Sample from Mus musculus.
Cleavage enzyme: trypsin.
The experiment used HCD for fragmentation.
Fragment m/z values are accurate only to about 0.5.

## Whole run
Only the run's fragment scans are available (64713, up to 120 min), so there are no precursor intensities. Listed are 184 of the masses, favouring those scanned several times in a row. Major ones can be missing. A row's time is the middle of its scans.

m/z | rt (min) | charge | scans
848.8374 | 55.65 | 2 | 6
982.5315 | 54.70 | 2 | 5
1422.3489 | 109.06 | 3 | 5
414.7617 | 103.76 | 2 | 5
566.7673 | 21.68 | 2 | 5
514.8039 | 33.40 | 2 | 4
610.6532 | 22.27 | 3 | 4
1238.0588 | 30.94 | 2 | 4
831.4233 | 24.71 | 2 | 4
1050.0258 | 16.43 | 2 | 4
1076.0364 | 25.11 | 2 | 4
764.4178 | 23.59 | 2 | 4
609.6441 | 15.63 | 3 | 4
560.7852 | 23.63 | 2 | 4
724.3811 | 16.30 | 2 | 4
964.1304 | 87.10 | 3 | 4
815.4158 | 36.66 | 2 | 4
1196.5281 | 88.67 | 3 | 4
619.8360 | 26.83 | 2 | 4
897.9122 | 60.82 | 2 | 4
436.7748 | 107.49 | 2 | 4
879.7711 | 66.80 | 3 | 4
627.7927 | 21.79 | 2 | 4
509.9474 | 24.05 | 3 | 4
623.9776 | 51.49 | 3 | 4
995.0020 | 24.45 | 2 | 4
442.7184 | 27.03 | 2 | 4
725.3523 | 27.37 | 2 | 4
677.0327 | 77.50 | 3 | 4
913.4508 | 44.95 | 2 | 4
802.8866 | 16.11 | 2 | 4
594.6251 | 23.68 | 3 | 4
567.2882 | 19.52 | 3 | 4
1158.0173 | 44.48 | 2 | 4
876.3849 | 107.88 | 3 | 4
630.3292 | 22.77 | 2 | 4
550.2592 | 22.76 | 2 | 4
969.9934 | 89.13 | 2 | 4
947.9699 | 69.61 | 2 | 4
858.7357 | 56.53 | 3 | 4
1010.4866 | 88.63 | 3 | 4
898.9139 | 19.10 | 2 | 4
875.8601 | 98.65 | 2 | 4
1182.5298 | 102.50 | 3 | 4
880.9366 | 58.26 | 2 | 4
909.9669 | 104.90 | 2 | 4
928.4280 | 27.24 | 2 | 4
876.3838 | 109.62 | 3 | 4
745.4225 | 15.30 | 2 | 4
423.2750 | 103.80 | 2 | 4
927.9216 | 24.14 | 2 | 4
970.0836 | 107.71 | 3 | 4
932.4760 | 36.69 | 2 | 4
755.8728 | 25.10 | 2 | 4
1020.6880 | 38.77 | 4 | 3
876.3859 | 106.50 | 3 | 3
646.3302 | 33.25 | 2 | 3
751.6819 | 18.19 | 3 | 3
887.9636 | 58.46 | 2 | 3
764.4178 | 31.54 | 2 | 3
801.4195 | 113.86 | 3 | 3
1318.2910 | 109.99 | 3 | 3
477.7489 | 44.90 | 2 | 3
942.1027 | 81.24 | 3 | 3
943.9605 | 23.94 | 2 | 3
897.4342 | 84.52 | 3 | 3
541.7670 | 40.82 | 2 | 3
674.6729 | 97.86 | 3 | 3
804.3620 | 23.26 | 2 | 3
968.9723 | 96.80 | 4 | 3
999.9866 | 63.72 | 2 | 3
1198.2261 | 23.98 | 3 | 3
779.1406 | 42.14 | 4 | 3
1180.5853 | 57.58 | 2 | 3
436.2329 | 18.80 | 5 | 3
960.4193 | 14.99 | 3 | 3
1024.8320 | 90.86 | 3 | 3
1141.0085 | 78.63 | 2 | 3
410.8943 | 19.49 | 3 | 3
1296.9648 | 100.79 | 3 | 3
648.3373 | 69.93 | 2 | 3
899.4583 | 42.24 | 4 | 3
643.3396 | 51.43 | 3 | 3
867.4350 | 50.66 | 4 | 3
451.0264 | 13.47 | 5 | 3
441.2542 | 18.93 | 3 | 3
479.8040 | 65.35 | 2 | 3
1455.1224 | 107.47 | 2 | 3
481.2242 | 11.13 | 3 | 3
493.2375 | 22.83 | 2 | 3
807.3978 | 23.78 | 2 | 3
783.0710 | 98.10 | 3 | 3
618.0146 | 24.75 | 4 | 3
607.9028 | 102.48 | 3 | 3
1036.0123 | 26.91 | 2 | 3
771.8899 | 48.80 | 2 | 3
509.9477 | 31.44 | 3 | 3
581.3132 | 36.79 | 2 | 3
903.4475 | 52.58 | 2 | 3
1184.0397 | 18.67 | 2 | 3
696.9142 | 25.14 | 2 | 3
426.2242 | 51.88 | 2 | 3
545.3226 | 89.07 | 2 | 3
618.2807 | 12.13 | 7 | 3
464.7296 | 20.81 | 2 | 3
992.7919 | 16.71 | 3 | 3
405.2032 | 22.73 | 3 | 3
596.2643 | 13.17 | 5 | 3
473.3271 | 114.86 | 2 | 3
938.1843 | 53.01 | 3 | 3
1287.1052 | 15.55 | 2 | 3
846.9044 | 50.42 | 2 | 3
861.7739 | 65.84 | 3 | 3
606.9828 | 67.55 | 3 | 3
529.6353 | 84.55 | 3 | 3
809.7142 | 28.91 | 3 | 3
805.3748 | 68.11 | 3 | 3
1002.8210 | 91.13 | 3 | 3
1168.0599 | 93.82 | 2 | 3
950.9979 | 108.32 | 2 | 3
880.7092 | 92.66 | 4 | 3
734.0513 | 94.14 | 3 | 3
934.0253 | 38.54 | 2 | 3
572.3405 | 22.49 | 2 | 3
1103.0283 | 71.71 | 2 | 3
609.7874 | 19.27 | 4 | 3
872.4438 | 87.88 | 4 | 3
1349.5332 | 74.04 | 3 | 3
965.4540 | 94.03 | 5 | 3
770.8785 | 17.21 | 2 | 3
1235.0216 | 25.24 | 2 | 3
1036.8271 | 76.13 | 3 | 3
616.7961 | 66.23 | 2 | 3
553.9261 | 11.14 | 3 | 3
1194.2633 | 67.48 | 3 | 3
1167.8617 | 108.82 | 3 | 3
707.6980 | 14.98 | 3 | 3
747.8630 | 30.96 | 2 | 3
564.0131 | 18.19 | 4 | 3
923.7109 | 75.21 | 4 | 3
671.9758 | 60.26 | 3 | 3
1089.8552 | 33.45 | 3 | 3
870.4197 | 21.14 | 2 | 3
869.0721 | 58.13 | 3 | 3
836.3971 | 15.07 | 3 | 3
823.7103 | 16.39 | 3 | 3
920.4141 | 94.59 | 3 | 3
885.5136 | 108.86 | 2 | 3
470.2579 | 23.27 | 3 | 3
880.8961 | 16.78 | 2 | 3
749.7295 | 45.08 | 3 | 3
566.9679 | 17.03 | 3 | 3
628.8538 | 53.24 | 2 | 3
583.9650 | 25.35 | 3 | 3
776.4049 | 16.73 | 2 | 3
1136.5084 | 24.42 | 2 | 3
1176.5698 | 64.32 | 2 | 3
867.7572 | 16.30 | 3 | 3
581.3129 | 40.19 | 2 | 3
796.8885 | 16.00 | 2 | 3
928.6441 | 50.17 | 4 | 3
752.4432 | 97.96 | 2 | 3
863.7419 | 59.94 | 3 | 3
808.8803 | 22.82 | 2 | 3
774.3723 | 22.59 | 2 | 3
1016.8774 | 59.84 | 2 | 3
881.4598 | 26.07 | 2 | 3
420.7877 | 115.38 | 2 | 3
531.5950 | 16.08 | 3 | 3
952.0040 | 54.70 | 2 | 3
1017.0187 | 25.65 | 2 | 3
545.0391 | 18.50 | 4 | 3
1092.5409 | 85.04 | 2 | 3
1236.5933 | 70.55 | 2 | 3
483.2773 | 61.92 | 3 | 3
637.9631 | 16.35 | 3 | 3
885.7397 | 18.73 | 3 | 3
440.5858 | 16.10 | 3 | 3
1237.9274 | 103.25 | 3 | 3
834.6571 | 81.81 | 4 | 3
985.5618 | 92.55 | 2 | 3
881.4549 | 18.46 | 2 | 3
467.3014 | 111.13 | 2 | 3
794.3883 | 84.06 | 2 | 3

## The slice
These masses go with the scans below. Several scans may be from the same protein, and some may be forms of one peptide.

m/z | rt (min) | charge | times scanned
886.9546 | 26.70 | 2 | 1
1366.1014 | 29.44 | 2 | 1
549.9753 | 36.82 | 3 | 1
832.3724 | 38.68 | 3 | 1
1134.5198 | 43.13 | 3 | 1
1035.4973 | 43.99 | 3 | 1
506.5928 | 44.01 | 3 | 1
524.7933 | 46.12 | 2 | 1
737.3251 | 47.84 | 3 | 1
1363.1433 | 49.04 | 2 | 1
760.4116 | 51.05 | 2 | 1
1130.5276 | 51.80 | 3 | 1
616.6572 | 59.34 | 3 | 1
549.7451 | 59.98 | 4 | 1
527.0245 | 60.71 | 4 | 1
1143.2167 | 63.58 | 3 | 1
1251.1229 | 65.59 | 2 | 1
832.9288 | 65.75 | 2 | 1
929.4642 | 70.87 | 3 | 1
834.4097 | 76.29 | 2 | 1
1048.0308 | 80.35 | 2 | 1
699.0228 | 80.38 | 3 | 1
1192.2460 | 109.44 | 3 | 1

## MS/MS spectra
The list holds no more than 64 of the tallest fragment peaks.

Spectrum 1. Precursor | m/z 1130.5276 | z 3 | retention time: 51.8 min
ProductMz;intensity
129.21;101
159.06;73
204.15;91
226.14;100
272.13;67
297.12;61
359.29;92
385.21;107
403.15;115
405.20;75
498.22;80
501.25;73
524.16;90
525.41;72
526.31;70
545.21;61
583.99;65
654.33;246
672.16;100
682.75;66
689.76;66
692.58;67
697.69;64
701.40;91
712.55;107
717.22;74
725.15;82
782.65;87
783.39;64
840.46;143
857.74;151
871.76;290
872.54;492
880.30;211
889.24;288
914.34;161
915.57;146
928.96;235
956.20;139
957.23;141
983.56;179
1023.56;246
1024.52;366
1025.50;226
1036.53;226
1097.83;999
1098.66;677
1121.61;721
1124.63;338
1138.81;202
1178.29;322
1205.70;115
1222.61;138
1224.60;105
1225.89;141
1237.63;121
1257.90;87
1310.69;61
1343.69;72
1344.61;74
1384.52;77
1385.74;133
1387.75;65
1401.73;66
Hits:
* SQLVHGCSQDSDELNPGGLGSAGGVGSPEPPTSPR	90%
Labelled peaks:
ion	m/z
y2	272.13
y3	359.29
y6	654.33
b7	725.15
y19^2	840.46
y8	880.30
y20^2	889.24
y10	1024.52
y10 isotope	1025.50
y26^2	1225.89
y13	1237.63
y29^2	1384.52

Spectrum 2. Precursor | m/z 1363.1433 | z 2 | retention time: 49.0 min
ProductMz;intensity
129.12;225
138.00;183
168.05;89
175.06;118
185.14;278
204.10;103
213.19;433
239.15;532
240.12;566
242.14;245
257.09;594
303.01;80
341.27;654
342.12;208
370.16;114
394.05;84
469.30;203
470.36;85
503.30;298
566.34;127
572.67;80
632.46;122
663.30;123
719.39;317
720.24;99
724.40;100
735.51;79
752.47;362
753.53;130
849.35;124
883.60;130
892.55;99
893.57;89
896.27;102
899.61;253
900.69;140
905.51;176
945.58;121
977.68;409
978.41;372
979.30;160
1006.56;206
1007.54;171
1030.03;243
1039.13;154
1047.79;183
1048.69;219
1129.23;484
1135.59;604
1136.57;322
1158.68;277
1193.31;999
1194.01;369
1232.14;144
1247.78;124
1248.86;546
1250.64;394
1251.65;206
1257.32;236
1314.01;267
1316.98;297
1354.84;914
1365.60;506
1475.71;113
Hits:
* VLQKPSVFGSDSDDDETSVSESLQR	99%
Labelled peaks:
ion	m/z
y1	175.06
a2	185.14
b2	213.19
b3	341.27
b4	469.30
b4 isotope	470.36
y4	503.30
b5	566.34
y5	632.46
y6	719.39
y6 isotope	720.24
a7	724.40
b7-17	735.51
b7	752.47
b7 isotope	753.53
b8	899.61
b8 isotope	900.69
y8	905.51
y9	1006.56
y21^2	1129.23
y10	1135.59
y10 isotope	1136.57
b11	1158.68
y22^2	1193.31
y11	1250.64
y11 isotope	1251.65
y23^2	1257.32
y12	1365.60
b14	1475.71

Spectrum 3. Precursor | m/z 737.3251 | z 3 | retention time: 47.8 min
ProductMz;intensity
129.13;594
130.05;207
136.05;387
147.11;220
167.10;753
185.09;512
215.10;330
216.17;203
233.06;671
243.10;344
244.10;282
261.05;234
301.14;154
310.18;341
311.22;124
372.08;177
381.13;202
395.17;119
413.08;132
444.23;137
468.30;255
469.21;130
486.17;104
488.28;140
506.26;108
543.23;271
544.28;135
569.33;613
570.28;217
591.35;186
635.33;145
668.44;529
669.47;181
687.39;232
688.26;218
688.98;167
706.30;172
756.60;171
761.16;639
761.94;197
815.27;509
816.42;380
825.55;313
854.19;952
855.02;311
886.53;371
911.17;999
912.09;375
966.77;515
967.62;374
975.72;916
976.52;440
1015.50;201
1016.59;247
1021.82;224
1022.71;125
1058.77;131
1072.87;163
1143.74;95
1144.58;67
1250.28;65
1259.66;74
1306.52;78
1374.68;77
Hits:
* EMENGEFDDKEAFVTSAYK	99%
Labelled peaks:
ion	m/z
y1-18	129.13
immonium Y	136.05
y1	147.11
a2	233.06
b2-18	243.10
b2	261.05
y2	310.18
b3-18	372.08
y3	381.13
y8^2	444.23
y4	468.30
b4-18	486.17
b5-18	543.23
y5	569.33
y5 isotope	570.28
y6	668.44
y6 isotope	669.47
y12^2	687.39
y13^2	761.16
y7	815.27
y14^2	825.55
y15^2	854.19
y8	886.53
y16^2	911.17
y17^2	975.72
y9	1015.50
y10	1143.74
y10 isotope	1144.58
b11-18	1306.52

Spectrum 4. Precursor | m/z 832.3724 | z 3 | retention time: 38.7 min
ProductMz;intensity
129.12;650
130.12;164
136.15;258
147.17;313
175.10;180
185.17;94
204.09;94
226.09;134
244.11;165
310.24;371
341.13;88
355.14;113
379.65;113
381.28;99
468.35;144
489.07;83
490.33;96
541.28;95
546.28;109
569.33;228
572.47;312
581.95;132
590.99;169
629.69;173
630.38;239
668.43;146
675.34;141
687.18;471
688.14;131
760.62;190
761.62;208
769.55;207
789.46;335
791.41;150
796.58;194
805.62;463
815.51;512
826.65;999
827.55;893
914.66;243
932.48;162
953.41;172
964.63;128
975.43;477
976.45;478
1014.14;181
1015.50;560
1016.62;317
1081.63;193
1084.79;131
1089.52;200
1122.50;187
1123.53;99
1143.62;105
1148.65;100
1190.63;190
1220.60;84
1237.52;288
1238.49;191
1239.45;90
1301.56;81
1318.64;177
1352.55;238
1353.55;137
Against scan 3, this peptide measures about 285.14 Da heavier. The peaks in common include that scan's y3, y4, y5, y6, y7, y9, y10 and y12^2. Moved by the same mass: that scan's b2 to 546.28 (b4 here).
Hits:
* EREMENGEFDDKEAFVTSAYK	99%
Labelled peaks:
ion	m/z
y1-18	129.12
immonium Y	136.15
y1	147.17
y2	310.24
y3	381.28
y4	468.35
b4	546.28
y5	569.33
y10^2	572.47
y6	668.43
b5	675.34
y12^2	687.18
b6 or y20^3	789.46
b13-18^2	796.58
b13^2	805.62
y7	815.51
p-18^3	826.65
b15^2	914.66
b8	975.43
y9	1015.50
y9 isotope	1016.62
b9	1122.50
b9 isotope	1123.53
y10	1143.62
b10	1237.52
b10 isotope	1238.49
b11	1352.55
b11 isotope	1353.55

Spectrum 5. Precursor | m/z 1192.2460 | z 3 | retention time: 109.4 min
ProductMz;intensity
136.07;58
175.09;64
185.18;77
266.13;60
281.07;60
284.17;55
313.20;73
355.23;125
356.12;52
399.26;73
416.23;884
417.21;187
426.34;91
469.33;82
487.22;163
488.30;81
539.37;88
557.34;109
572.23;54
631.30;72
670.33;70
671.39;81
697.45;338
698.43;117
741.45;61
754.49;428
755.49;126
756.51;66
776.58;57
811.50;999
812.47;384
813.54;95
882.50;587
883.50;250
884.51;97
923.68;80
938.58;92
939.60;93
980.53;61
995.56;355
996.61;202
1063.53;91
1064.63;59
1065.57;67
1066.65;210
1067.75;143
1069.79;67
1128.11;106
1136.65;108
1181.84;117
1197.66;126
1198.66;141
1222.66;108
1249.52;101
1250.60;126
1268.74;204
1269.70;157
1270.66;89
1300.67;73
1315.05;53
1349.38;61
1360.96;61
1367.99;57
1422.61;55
Hits:
* LASM[Oxidation]LDSDTEGEGDIGSTINPSVAMAIAGGPLAPGSR selected as M+1	60%
* LASMLDSDTEGEGDIGSTINP[Oxidation]SVAMAIAGGPLAPGSR selected as M+1	25%
* something else	15%
Labelled peaks under the best match:
ion	m/z
y1	175.09
b2	185.18
y4-17	399.26
y4	416.23
y4 isotope	417.21
y5-18	469.33
y5	487.22
y7	697.45
y7 isotope	698.43
y8	754.49
y8 isotope	755.49
y17^2	776.58
y9	811.50
y9 isotope	812.47
y10	882.50
y10 isotope	883.50
y11	995.56
y11 isotope	996.61
y12	1066.65
y12 isotope	1067.75
b11	1136.65
y13	1197.66
y14	1268.74
y14 isotope	1269.70
y15	1367.99

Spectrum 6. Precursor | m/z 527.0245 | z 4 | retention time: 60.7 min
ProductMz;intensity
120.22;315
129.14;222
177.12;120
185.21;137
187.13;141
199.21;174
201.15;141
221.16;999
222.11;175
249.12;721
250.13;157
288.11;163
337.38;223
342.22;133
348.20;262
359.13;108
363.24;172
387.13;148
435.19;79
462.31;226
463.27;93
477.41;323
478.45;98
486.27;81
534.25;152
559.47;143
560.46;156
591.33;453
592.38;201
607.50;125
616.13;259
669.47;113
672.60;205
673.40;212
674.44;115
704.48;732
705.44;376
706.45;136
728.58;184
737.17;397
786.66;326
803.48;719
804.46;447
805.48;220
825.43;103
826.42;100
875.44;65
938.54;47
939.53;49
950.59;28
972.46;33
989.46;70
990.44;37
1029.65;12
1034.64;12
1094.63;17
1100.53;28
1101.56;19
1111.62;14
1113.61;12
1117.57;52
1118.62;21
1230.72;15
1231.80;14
Hits:
* FGDDVVEIIKDSNPVDKSK	99%
Labelled peaks:
ion	m/z
immonium F	120.22
y1-18	129.14
a2	177.12
b2-18	187.13
y6^2	337.38
b4	435.19
y4	477.41
y4 isotope	478.45
b5	534.25
y11^2 or b11^2	616.13
y12^2	672.60
y6	673.40
y6 isotope	674.44
y13^2	737.17
y14^2	786.66
b8	875.44
y9-17	972.46
y9	989.46
y9 isotope	990.44
y10-17	1100.53
y10-17 isotope	1101.56
y10	1117.57
y10 isotope	1118.62
y11	1230.72

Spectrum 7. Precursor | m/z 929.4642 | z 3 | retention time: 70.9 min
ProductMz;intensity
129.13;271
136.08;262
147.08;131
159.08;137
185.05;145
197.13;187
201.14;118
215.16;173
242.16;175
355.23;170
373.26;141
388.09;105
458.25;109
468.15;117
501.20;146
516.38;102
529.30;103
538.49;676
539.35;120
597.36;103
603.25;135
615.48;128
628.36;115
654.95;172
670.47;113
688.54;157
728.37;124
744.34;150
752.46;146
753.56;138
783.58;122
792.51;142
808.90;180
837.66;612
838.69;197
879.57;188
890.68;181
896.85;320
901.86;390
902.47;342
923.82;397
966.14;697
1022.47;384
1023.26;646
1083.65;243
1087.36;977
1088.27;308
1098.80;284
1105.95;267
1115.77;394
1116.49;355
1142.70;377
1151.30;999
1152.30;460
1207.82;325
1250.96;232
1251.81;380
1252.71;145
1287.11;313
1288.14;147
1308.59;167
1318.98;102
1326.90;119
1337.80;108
Hits:
* LTASLQELQEGLQQEMSRPGAAGSER	99%
Labelled peaks:
ion	m/z
b2-18	197.13
b2	215.16
b4-18	355.23
b4 or y3-18	373.26
a5	458.25
y5-18	501.20
b6-17	597.36
y13^2	688.54
y8	744.34
y14^2	752.46
y15^2	808.90
y16^2	837.66
y17^2	901.86
p-18^3	923.82
y18^2	966.14
y19^2 or b18^2	1022.47
y20^2	1087.36
y21^2	1151.30
y22^2	1207.82
y23^2	1250.96
y24^2	1287.11

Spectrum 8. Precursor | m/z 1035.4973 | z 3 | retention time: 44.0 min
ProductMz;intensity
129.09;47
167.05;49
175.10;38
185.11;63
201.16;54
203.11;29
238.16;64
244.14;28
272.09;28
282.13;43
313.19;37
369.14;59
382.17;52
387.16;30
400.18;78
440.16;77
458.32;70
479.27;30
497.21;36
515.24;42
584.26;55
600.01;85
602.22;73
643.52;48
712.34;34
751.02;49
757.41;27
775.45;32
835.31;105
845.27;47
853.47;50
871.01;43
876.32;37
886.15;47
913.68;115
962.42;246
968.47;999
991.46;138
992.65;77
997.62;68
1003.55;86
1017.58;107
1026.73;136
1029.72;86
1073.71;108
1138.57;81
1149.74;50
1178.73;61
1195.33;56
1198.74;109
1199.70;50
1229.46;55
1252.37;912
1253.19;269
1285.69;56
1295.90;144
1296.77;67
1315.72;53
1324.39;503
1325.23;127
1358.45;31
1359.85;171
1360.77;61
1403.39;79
Hits:
* DSPSAGSPMEQSESTLSQSPTSPTTRPTLK	90%
Labelled peaks:
ion	m/z
y1-18	129.09
a2	175.10
b2-18	185.11
b2	203.11
a3	272.09
b3-18	282.13
b4-18	369.14
b4	387.16
b6-18	497.21
b6	515.24
b7-18	584.26
y11^2	600.01
b7	602.22
y14^2	751.02
y23^3	835.31
y8	913.68
y28-18^3	962.42
y28^3	968.47
y29-18^3	991.46
p-18^3	1029.72
y20^2	1073.71
y21^2	1138.57
y11	1198.74
y11 isotope	1199.70
y23^2	1252.37
y24^2	1295.90
y25^2 or b26^2	1324.39
y26^2	1359.85
y27^2	1403.39

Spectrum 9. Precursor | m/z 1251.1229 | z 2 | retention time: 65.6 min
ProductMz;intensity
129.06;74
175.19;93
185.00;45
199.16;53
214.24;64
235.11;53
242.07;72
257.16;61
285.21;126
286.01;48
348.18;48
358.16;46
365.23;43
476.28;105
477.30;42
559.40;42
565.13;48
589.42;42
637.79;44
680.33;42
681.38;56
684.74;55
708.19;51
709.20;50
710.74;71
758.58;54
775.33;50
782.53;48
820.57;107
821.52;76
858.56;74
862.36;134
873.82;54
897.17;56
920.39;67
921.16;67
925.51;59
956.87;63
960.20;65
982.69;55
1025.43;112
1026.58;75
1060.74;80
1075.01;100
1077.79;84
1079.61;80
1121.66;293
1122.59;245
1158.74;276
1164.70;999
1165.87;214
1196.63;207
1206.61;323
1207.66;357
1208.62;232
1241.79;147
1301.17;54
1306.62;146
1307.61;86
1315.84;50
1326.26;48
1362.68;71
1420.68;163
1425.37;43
Hits:
* AYIQITYVEPHFDTYELKDR	90%
Labelled peaks:
ion	m/z
y1	175.19
b2	235.11
b3	348.18
b4	476.28
b4 isotope	477.30
b5	589.42
y12^2	775.33
y17^2	1077.79
y19-18^2	1206.61
y10-17	1306.62
y10-17 isotope	1307.61
b11	1315.84
y11	1420.68

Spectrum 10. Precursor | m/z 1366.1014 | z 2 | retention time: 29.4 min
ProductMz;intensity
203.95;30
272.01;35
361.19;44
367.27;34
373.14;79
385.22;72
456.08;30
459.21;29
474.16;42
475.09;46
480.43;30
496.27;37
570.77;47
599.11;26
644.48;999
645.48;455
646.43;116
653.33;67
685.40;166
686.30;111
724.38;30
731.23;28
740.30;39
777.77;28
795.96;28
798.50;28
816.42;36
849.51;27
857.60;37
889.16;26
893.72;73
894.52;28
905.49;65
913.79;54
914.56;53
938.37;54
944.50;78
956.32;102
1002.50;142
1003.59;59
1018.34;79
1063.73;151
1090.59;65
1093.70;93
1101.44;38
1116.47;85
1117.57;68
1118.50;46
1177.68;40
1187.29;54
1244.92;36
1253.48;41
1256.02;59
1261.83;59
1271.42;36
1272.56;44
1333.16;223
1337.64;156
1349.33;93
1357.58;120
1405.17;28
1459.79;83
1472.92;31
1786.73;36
Hits:
* NQDHSASSEPSMPTTASPGYPNTPEK selected as M+1	99%
Labelled peaks:
ion	m/z
y3	373.14
y4	474.16
b6	653.33
y6	685.40
b7	740.30
y15^2	795.96
y8	905.49
b9-18	938.37
b9	956.32
y9	1002.50
y9 isotope	1003.59
y23^2	1187.29
b12-18	1253.48
b12	1271.42
p-17^2	1357.58
y14	1459.79

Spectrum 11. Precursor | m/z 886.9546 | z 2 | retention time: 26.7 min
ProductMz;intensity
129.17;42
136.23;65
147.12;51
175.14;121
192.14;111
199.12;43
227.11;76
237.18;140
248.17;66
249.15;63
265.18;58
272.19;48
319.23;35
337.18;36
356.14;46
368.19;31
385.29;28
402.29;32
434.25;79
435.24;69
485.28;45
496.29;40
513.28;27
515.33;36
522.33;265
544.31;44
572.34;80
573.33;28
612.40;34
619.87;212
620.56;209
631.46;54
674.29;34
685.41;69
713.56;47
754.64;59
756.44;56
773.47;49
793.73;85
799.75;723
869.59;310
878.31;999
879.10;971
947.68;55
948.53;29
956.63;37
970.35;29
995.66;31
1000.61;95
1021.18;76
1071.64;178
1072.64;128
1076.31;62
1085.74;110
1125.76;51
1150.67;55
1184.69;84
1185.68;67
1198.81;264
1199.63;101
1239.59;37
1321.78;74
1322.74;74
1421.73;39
Hits:
* QHADHLALNEEIINR	99%
Labelled peaks:
ion	m/z
y1	175.14
b2-18	248.17
y2-17	272.19
b3-18	319.23
b3	337.18
y3-17	385.29
y3	402.29
b4-18	434.25
y4	515.33
b5-17	572.34
b5-17 isotope	573.33
b6-17	685.41
y13^2	754.64
b14^2	799.75
b8-17 or y7-18	869.59
p-18^2	878.31
y8	1000.61
y9	1071.64
y9 isotope	1072.64
y10	1184.69
y10 isotope	1185.68
y11	1321.78
y11 isotope	1322.74

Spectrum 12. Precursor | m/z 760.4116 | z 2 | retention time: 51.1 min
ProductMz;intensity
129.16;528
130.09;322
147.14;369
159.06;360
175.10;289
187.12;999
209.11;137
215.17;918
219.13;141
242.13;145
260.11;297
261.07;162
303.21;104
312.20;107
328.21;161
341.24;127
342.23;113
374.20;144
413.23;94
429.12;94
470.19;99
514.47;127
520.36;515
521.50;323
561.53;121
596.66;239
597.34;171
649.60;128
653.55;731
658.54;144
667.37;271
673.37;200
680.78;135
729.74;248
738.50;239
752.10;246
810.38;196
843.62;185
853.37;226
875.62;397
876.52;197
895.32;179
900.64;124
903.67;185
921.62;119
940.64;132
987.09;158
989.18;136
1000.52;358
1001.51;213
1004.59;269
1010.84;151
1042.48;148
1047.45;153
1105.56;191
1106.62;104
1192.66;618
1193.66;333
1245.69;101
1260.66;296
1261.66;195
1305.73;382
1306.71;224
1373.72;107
Hits:
* TLLSTEHAFPYIK	99%
Labelled peaks:
ion	m/z
y1-18	129.16
y1	147.14
a2	187.12
b2	215.17
y2-18	242.13
y2	260.11
b3	328.21
y4	520.36
y11^2	653.55
y5	667.37
y6	738.50
b8	853.37
y7	875.62
y7 isotope	876.52
b9	1000.52
b9 isotope	1001.51
y8	1004.59
y9	1105.56
y9 isotope	1106.62
y10	1192.66
y10 isotope	1193.66
b11	1260.66
b11 isotope	1261.66
y11	1305.73
y11 isotope	1306.71
b12	1373.72

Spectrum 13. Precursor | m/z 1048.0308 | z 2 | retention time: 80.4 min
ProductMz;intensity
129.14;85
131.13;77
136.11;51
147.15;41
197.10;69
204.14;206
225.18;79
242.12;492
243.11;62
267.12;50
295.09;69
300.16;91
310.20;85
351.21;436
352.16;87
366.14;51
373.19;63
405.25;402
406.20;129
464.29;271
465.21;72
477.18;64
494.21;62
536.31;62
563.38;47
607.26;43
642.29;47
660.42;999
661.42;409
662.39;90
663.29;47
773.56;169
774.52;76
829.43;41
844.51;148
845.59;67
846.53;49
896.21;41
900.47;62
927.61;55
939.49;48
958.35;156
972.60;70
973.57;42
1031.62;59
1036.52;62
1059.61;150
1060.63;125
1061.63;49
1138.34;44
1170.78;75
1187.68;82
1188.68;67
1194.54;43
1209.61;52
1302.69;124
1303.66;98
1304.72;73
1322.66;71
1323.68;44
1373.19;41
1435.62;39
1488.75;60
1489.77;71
Hits:
* IQYMAGEDQSQALPVIFGK	99%
Labelled peaks:
ion	m/z
y1-18	129.14
immonium Y	136.11
y1	147.15
y2	204.14
b2-17	225.18
b2	242.12
y3	351.21
y3 isotope	352.16
b3	405.25
b3 isotope	406.20
y4	464.29
y4 isotope	465.21
b4	536.31
y5	563.38
b5	607.26
y6	660.42
y6 isotope	661.42
y7	773.56
y7 isotope	774.52
y8	844.51
y8 isotope	845.59
y17^2	927.61
y9	972.60
y9 isotope	973.57
b9	1036.52
y10	1059.61
y10 isotope	1060.63
y11	1187.68
y11 isotope	1188.68
y12	1302.69
y12 isotope	1303.66
b12	1322.66
b12 isotope	1323.68
b13	1435.62
y14	1488.75

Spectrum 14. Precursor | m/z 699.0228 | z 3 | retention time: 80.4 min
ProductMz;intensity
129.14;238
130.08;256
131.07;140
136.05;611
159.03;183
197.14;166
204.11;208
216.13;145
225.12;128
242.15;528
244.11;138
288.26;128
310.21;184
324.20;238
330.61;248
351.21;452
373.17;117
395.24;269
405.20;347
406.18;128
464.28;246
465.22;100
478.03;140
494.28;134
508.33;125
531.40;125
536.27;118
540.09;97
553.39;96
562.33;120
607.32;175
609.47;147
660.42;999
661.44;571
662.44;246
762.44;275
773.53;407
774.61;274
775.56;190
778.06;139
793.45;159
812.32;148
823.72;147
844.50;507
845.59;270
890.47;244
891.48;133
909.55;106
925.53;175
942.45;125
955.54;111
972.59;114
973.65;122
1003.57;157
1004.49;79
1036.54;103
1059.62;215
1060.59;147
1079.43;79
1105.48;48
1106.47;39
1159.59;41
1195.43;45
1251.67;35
The same neutral mass as scan 13, at another charge and at about the same time. The peaks in common include that scan's y2, y3, y4, y6, y7, y8, y9 and y10.
Hits:
* IQYMAGEDQSQALPVIFGK	99%
Labelled peaks:
ion	m/z
y1-18	129.14
y1-17	130.08
immonium Y	136.05
y2	204.11
b2-17	225.12
b2	242.15
y3	351.21
b3	405.20
b3 isotope	406.18
y4	464.28
y4 isotope	465.22
b4	536.27
b10-18^2	553.39
b10^2	562.33
b5	607.32
y6	660.42
y6 isotope	661.44
y7	773.53
b7	793.45
y8	844.50
y8 isotope	845.59
y9-17	955.54
y9	972.59
b9	1036.54
y10	1059.62
y10 isotope	1060.59
b10-18	1105.48
b11	1251.67

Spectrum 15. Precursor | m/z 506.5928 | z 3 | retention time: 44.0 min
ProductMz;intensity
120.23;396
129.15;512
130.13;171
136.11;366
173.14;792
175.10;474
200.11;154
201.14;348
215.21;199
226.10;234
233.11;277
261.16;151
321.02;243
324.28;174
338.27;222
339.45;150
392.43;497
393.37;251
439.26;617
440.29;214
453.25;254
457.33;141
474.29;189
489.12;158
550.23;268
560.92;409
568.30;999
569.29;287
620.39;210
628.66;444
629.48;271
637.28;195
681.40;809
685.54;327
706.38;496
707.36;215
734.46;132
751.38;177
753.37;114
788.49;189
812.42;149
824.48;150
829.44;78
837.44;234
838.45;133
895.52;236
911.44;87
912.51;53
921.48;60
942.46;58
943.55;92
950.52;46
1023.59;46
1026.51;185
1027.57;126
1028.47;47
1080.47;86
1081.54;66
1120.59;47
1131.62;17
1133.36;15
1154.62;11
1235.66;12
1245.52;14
Hits:
* SLYKDVMLETYR	99%
Labelled peaks:
ion	m/z
immonium Y	136.11
a2	173.14
y1	175.10
b2	201.14
y2	338.27
y3	439.26
y3 isotope	440.29
b4-18	474.29
y4-18	550.23
y4	568.30
y4 isotope	569.29
y5	681.40
b6	706.38
b6 isotope	707.36
y6	812.42
b7	837.44
b7 isotope	838.45
y7	911.44
y7 isotope	912.51
b8	950.52
y8	1026.51
y8 isotope	1027.57
y9	1154.62

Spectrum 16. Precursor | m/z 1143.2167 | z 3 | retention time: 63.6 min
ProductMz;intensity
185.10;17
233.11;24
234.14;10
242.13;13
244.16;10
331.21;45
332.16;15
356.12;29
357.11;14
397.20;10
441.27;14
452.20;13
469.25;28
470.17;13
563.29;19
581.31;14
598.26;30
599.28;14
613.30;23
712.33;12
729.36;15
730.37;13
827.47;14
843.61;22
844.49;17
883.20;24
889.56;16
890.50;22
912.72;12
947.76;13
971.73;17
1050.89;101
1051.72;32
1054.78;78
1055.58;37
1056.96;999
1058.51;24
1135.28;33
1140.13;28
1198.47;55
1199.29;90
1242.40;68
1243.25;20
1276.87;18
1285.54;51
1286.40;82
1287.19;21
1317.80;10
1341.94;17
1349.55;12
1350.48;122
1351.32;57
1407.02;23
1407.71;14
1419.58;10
Hits:
* EMPGSNIESSPEVEERPAVLSALDQSQSQPSK selected as M+1	15%
* EMPGSNIESSPEVEERPAVLSALDQSQ[Deamidated]SQPSK	10%
* EMPGSNIESSPEVEERPAVLSALDQ[Deamidated]SQSQPSK	10%
* something else	65%
Labelled peaks under the best match:
ion	m/z
a2	233.11
y3	331.21
b6-18	598.26
b6-18 isotope	599.28
y22^2	1198.47
y24^2	1285.54

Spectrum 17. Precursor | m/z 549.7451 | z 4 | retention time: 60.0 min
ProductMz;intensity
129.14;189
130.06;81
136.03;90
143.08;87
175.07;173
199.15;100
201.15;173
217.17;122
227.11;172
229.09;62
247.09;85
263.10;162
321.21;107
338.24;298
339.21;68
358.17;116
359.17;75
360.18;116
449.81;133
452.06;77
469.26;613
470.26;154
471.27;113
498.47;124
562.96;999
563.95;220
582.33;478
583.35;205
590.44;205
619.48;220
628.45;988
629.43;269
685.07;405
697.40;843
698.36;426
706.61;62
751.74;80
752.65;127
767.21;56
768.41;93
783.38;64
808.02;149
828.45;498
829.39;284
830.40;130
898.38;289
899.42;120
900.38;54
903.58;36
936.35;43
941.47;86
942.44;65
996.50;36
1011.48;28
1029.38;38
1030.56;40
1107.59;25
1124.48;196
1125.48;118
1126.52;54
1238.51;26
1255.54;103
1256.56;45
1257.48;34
Hits:
* MKEHQEDPEMLMDLMYR	99%
Labelled peaks:
ion	m/z
immonium Y	136.03
y1	175.07
y2-17	321.21
y2	338.24
b7^2	449.81
y3	469.26
y3 isotope	470.26
b8^2	498.47
b9^2	562.96
y4	582.33
y4 isotope	583.35
b10-18^2	619.48
b10^2	628.45
b11^2	685.07
y5	697.40
y5 isotope	698.36
b6	783.38
b13^2	808.02
y6	828.45
y6 isotope	829.39
b7	898.38
b7 isotope	899.42
y7	941.47
y7 isotope	942.44
b16^2	1011.48
b9	1124.48
b9 isotope	1125.48
b10-17	1238.51
b10	1255.54
b10 isotope	1256.56

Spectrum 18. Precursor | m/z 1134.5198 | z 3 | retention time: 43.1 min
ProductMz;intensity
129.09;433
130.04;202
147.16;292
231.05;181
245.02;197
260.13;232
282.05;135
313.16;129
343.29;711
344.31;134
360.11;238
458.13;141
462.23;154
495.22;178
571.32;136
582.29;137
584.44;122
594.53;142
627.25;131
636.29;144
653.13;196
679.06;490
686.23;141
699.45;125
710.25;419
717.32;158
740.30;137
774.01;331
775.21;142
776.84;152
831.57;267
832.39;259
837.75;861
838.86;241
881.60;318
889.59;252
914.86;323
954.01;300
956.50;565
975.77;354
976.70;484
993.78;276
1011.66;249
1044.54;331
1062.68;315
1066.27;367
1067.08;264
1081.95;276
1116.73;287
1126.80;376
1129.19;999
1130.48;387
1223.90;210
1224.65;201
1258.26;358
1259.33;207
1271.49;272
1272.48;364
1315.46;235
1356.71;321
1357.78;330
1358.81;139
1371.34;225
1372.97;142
Hits:
* NQDHSASSEPSMPTTASPGYPNTPEKLDSDLK	90%
Labelled peaks:
ion	m/z
y1-18	129.09
y1	147.16
y2	260.13
y4	462.23
b4	495.22
b5	582.29
b6-17 or b12^2	636.29
b6	653.13
y19^3 or y12^2	679.06
b7	740.30
y15^2	837.75
b9	956.50
y9	1044.54
y20^2	1066.27
b22^2	1129.19
y23^2	1223.90
b12	1271.49
y12	1356.71
y12 isotope	1357.78

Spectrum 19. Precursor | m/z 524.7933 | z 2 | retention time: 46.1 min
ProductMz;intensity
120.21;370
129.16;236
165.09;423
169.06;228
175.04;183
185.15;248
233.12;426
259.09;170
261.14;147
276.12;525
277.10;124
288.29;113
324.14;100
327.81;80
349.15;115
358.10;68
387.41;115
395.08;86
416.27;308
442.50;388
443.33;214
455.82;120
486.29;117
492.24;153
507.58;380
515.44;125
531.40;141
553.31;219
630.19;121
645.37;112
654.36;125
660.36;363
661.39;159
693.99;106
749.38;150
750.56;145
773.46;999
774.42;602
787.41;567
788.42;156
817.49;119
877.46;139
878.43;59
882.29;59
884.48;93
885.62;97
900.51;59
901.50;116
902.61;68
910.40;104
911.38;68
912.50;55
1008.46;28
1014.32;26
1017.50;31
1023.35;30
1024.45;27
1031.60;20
Hits:
* KFAGQIQEK	55%
* M[Oxidation]LREDLKK	5%
* something else	40%
Labelled peaks under the best match:
ion	m/z
immonium F	120.21
y1-18	129.16
y2 or b2	276.12
y5 or b6	645.37
y7 or b7	773.46
b8-18	884.48

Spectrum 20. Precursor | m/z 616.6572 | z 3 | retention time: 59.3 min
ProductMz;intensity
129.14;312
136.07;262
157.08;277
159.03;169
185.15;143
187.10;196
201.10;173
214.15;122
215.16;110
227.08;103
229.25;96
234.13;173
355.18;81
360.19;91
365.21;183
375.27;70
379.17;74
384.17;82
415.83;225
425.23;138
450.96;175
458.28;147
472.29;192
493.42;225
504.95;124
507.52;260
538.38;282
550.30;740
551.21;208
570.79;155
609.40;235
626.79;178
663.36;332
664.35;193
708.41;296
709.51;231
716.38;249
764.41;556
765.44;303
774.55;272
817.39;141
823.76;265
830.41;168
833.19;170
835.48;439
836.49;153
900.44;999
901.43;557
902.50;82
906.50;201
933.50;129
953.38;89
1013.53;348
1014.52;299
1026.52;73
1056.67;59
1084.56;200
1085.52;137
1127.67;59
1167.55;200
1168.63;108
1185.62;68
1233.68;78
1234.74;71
Hits:
* AISRLDEDLATLGQMSK	99%
Labelled peaks:
ion	m/z
y1-18	129.14
a2	157.08
b2	185.15
y2	234.13
y3	365.21
b8^2	450.96
b9^2	507.52
y5	550.30
y5 isotope	551.21
y6	663.36
y7	764.41
y7 isotope	765.44
y8	835.48
y8 isotope	836.49
b8	900.44
b8 isotope	901.43
b9	1013.53
a10	1056.67
b10	1084.56
b10 isotope	1085.52
b11	1185.62

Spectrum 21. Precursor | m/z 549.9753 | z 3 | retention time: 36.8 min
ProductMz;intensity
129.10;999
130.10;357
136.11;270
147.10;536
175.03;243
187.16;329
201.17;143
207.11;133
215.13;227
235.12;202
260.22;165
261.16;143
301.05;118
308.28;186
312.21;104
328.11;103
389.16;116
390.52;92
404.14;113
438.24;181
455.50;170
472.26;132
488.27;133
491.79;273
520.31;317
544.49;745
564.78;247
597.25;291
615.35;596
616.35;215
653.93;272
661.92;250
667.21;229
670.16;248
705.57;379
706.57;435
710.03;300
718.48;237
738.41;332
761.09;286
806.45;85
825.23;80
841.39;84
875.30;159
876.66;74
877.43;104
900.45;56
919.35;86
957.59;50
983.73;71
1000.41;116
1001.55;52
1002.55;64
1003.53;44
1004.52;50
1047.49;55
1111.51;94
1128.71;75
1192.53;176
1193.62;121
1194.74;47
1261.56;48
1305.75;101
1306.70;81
Relative to scan 12, the neutral mass is about 128.10 Da heavier. Recurring here: that scan's y2, y4, y5, y6, y7, y8, y10 and y11. Shifted by that mass: that scan's b9 to 1128.71 (b10 here).
Hits:
* KTLLSTEHAFPYIK	99%
Labelled peaks:
ion	m/z
y1-18	129.10
immonium Y	136.11
y1	147.10
y2	260.22
b9^3	328.11
y7^2 or b4-18	438.24
y4	520.31
b10^2	564.78
y10^2	597.25
y5	667.21
y12^2	710.03
y6	738.41
y7	875.30
y8	1004.52
b10	1128.71
y10	1192.53
y10 isotope	1193.62
y11	1305.75
y11 isotope	1306.70

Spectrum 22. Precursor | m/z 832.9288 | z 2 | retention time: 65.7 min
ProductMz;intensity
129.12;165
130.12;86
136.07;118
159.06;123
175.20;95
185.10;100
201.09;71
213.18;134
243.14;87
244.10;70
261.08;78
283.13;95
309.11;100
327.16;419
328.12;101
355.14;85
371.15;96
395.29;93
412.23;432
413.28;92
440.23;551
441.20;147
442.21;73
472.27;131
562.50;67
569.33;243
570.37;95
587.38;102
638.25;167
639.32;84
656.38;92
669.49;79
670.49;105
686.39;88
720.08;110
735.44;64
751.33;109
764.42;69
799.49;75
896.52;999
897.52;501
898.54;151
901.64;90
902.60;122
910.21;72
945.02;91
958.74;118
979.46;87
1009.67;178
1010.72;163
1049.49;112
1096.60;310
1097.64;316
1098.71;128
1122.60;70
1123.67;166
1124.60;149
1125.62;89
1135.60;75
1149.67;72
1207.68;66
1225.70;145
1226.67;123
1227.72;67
Hits:
* VIKEGEIDLNYDTR	25%
* something else	75%
Labelled peaks:
ion	m/z
immonium Y	136.07
y1	175.20
a2	185.10
b2	213.18
b6-18 or b11^2	638.25
b6	656.38
y6-17	764.42
y7	896.52
y7 isotope	897.52
y8	1009.67

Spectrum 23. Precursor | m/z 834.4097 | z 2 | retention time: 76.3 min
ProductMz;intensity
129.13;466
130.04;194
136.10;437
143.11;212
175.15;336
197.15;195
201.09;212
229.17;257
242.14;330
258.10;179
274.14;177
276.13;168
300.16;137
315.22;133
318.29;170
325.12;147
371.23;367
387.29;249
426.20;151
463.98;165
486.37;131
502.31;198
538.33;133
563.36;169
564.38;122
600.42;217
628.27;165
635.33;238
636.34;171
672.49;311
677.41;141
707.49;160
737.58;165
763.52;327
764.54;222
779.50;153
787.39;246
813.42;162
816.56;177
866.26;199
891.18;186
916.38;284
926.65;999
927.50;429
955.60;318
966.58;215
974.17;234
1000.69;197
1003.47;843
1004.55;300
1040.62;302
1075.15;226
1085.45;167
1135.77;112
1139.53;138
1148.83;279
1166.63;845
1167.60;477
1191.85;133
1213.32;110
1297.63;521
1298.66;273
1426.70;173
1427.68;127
Hits:
* AAVEMYSEDWVIVR	99%
Labelled peaks:
ion	m/z
immonium Y	136.10
b2	143.11
y1	175.15
b3	242.14
y2	274.14
b4	371.23
y3	387.29
y4	486.37
b5 or y8^2	502.31
y5	672.49
y12^2	763.52
y6	787.39
y7	916.38
y8	1003.47
y8 isotope	1004.55
y9	1166.63
y9 isotope	1167.60
y10	1297.63
y10 isotope	1298.66
y11	1426.70
y11 isotope	1427.68

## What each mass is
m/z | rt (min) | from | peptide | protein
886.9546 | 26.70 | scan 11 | QHADHLALNEEIINR | Macf1
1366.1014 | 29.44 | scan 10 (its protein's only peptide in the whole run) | NQDHSASSEPSMPTTASPGYPNTPEK selected as M+1 | Acer2 (rests on one peptide)
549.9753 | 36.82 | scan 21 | KTLLSTEHAFPYIK | Dock6
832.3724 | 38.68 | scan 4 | EREMENGEFDDKEAFVTSAYK | Nsrp1
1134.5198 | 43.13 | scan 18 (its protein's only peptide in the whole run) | NQDHSASSEPSMPTTASPGYPNTPEKLDSDLK | Acer2 (rests on one peptide)
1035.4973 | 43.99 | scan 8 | DSPSAGSPMEQSESTLSQSPTSPTTRPTLK | Arhgef17
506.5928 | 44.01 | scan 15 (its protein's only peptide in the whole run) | SLYKDVMLETYR | Predicted gene 14391 (A2ART0) (rests on one peptide)
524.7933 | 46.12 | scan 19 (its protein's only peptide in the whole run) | KFAGQIQEK (uncertain) | Fam83a, if the peptide is right (rests on one peptide)
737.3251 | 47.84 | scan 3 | EMENGEFDDKEAFVTSAYK | Nsrp1
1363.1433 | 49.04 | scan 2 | VLQKPSVFGSDSDDDETSVSESLQR | Nsrp1
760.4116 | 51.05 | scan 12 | TLLSTEHAFPYIK | Dock6
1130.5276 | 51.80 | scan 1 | SQLVHGCSQDSDELNPGGLGSAGGVGSPEPPTSPR | Arhgef17
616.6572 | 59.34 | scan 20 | AISRLDEDLATLGQMSK | Arhgef17
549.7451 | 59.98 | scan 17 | MKEHQEDPEMLMDLMYR | Dock6
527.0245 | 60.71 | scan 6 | FGDDVVEIIKDSNPVDKSK | Dock6
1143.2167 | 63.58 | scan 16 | EMPGSNIESSPEVEERPAVLSALDQSQSQPSK selected as M+1 (only a guess) | Srrm2, if the peptide is right
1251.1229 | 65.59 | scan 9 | AYIQITYVEPHFDTYELKDR | Dock6
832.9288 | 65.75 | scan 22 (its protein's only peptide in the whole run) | VIKEGEIDLNYDTR (only a guess) | Tgm5, if the peptide is right (rests on one peptide)
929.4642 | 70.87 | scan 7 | LTASLQELQEGLQQEMSRPGAAGSER | Card10
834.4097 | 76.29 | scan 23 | AAVEMYSEDWVIVR | Dock6
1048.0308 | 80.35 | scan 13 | IQYMAGEDQSQALPVIFGK | Dock6
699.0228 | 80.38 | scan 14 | IQYMAGEDQSQALPVIFGK | Dock6
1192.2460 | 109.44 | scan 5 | LASM[Oxidation]LDSDTEGEGDIGSTINPSVAMAIAGGPLAPGSR selected as M+1 (site uncertain) | Dock6

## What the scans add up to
- Scans 1, 8 and 20: 3 peptides of Rho guanine nucleotide exchange factor 17 (Arhgef17, Q80U35). These scans cover residues 298-332, 498-527 and 1369-1385 of its 2057 residues.
- Scans 2, 3 and 4: 3 peptides of Nuclear speckle splicing regulatory protein 1 (Nsrp1, Q5NCR9). These scans cover residues 22-46 and 128-148 of its 542 residues.
- Scans 5, 6, 9, 12, 13, 14, 17, 21 and 23: 8 peptides of Dedicator of cytokinesis protein 6 (Dock6, Q8VDR9). These scans cover residues 111-124, 572-590, 1225-1261, 1601-1617, 1827-1845, 1851-1870 and 1906-1919 of its 2080 residues.
- Scans 10 and 18: 2 peptides of Uncharacterized protein (Acer2, Q9CWF9). These scans cover residues 13-44 of its 128 residues.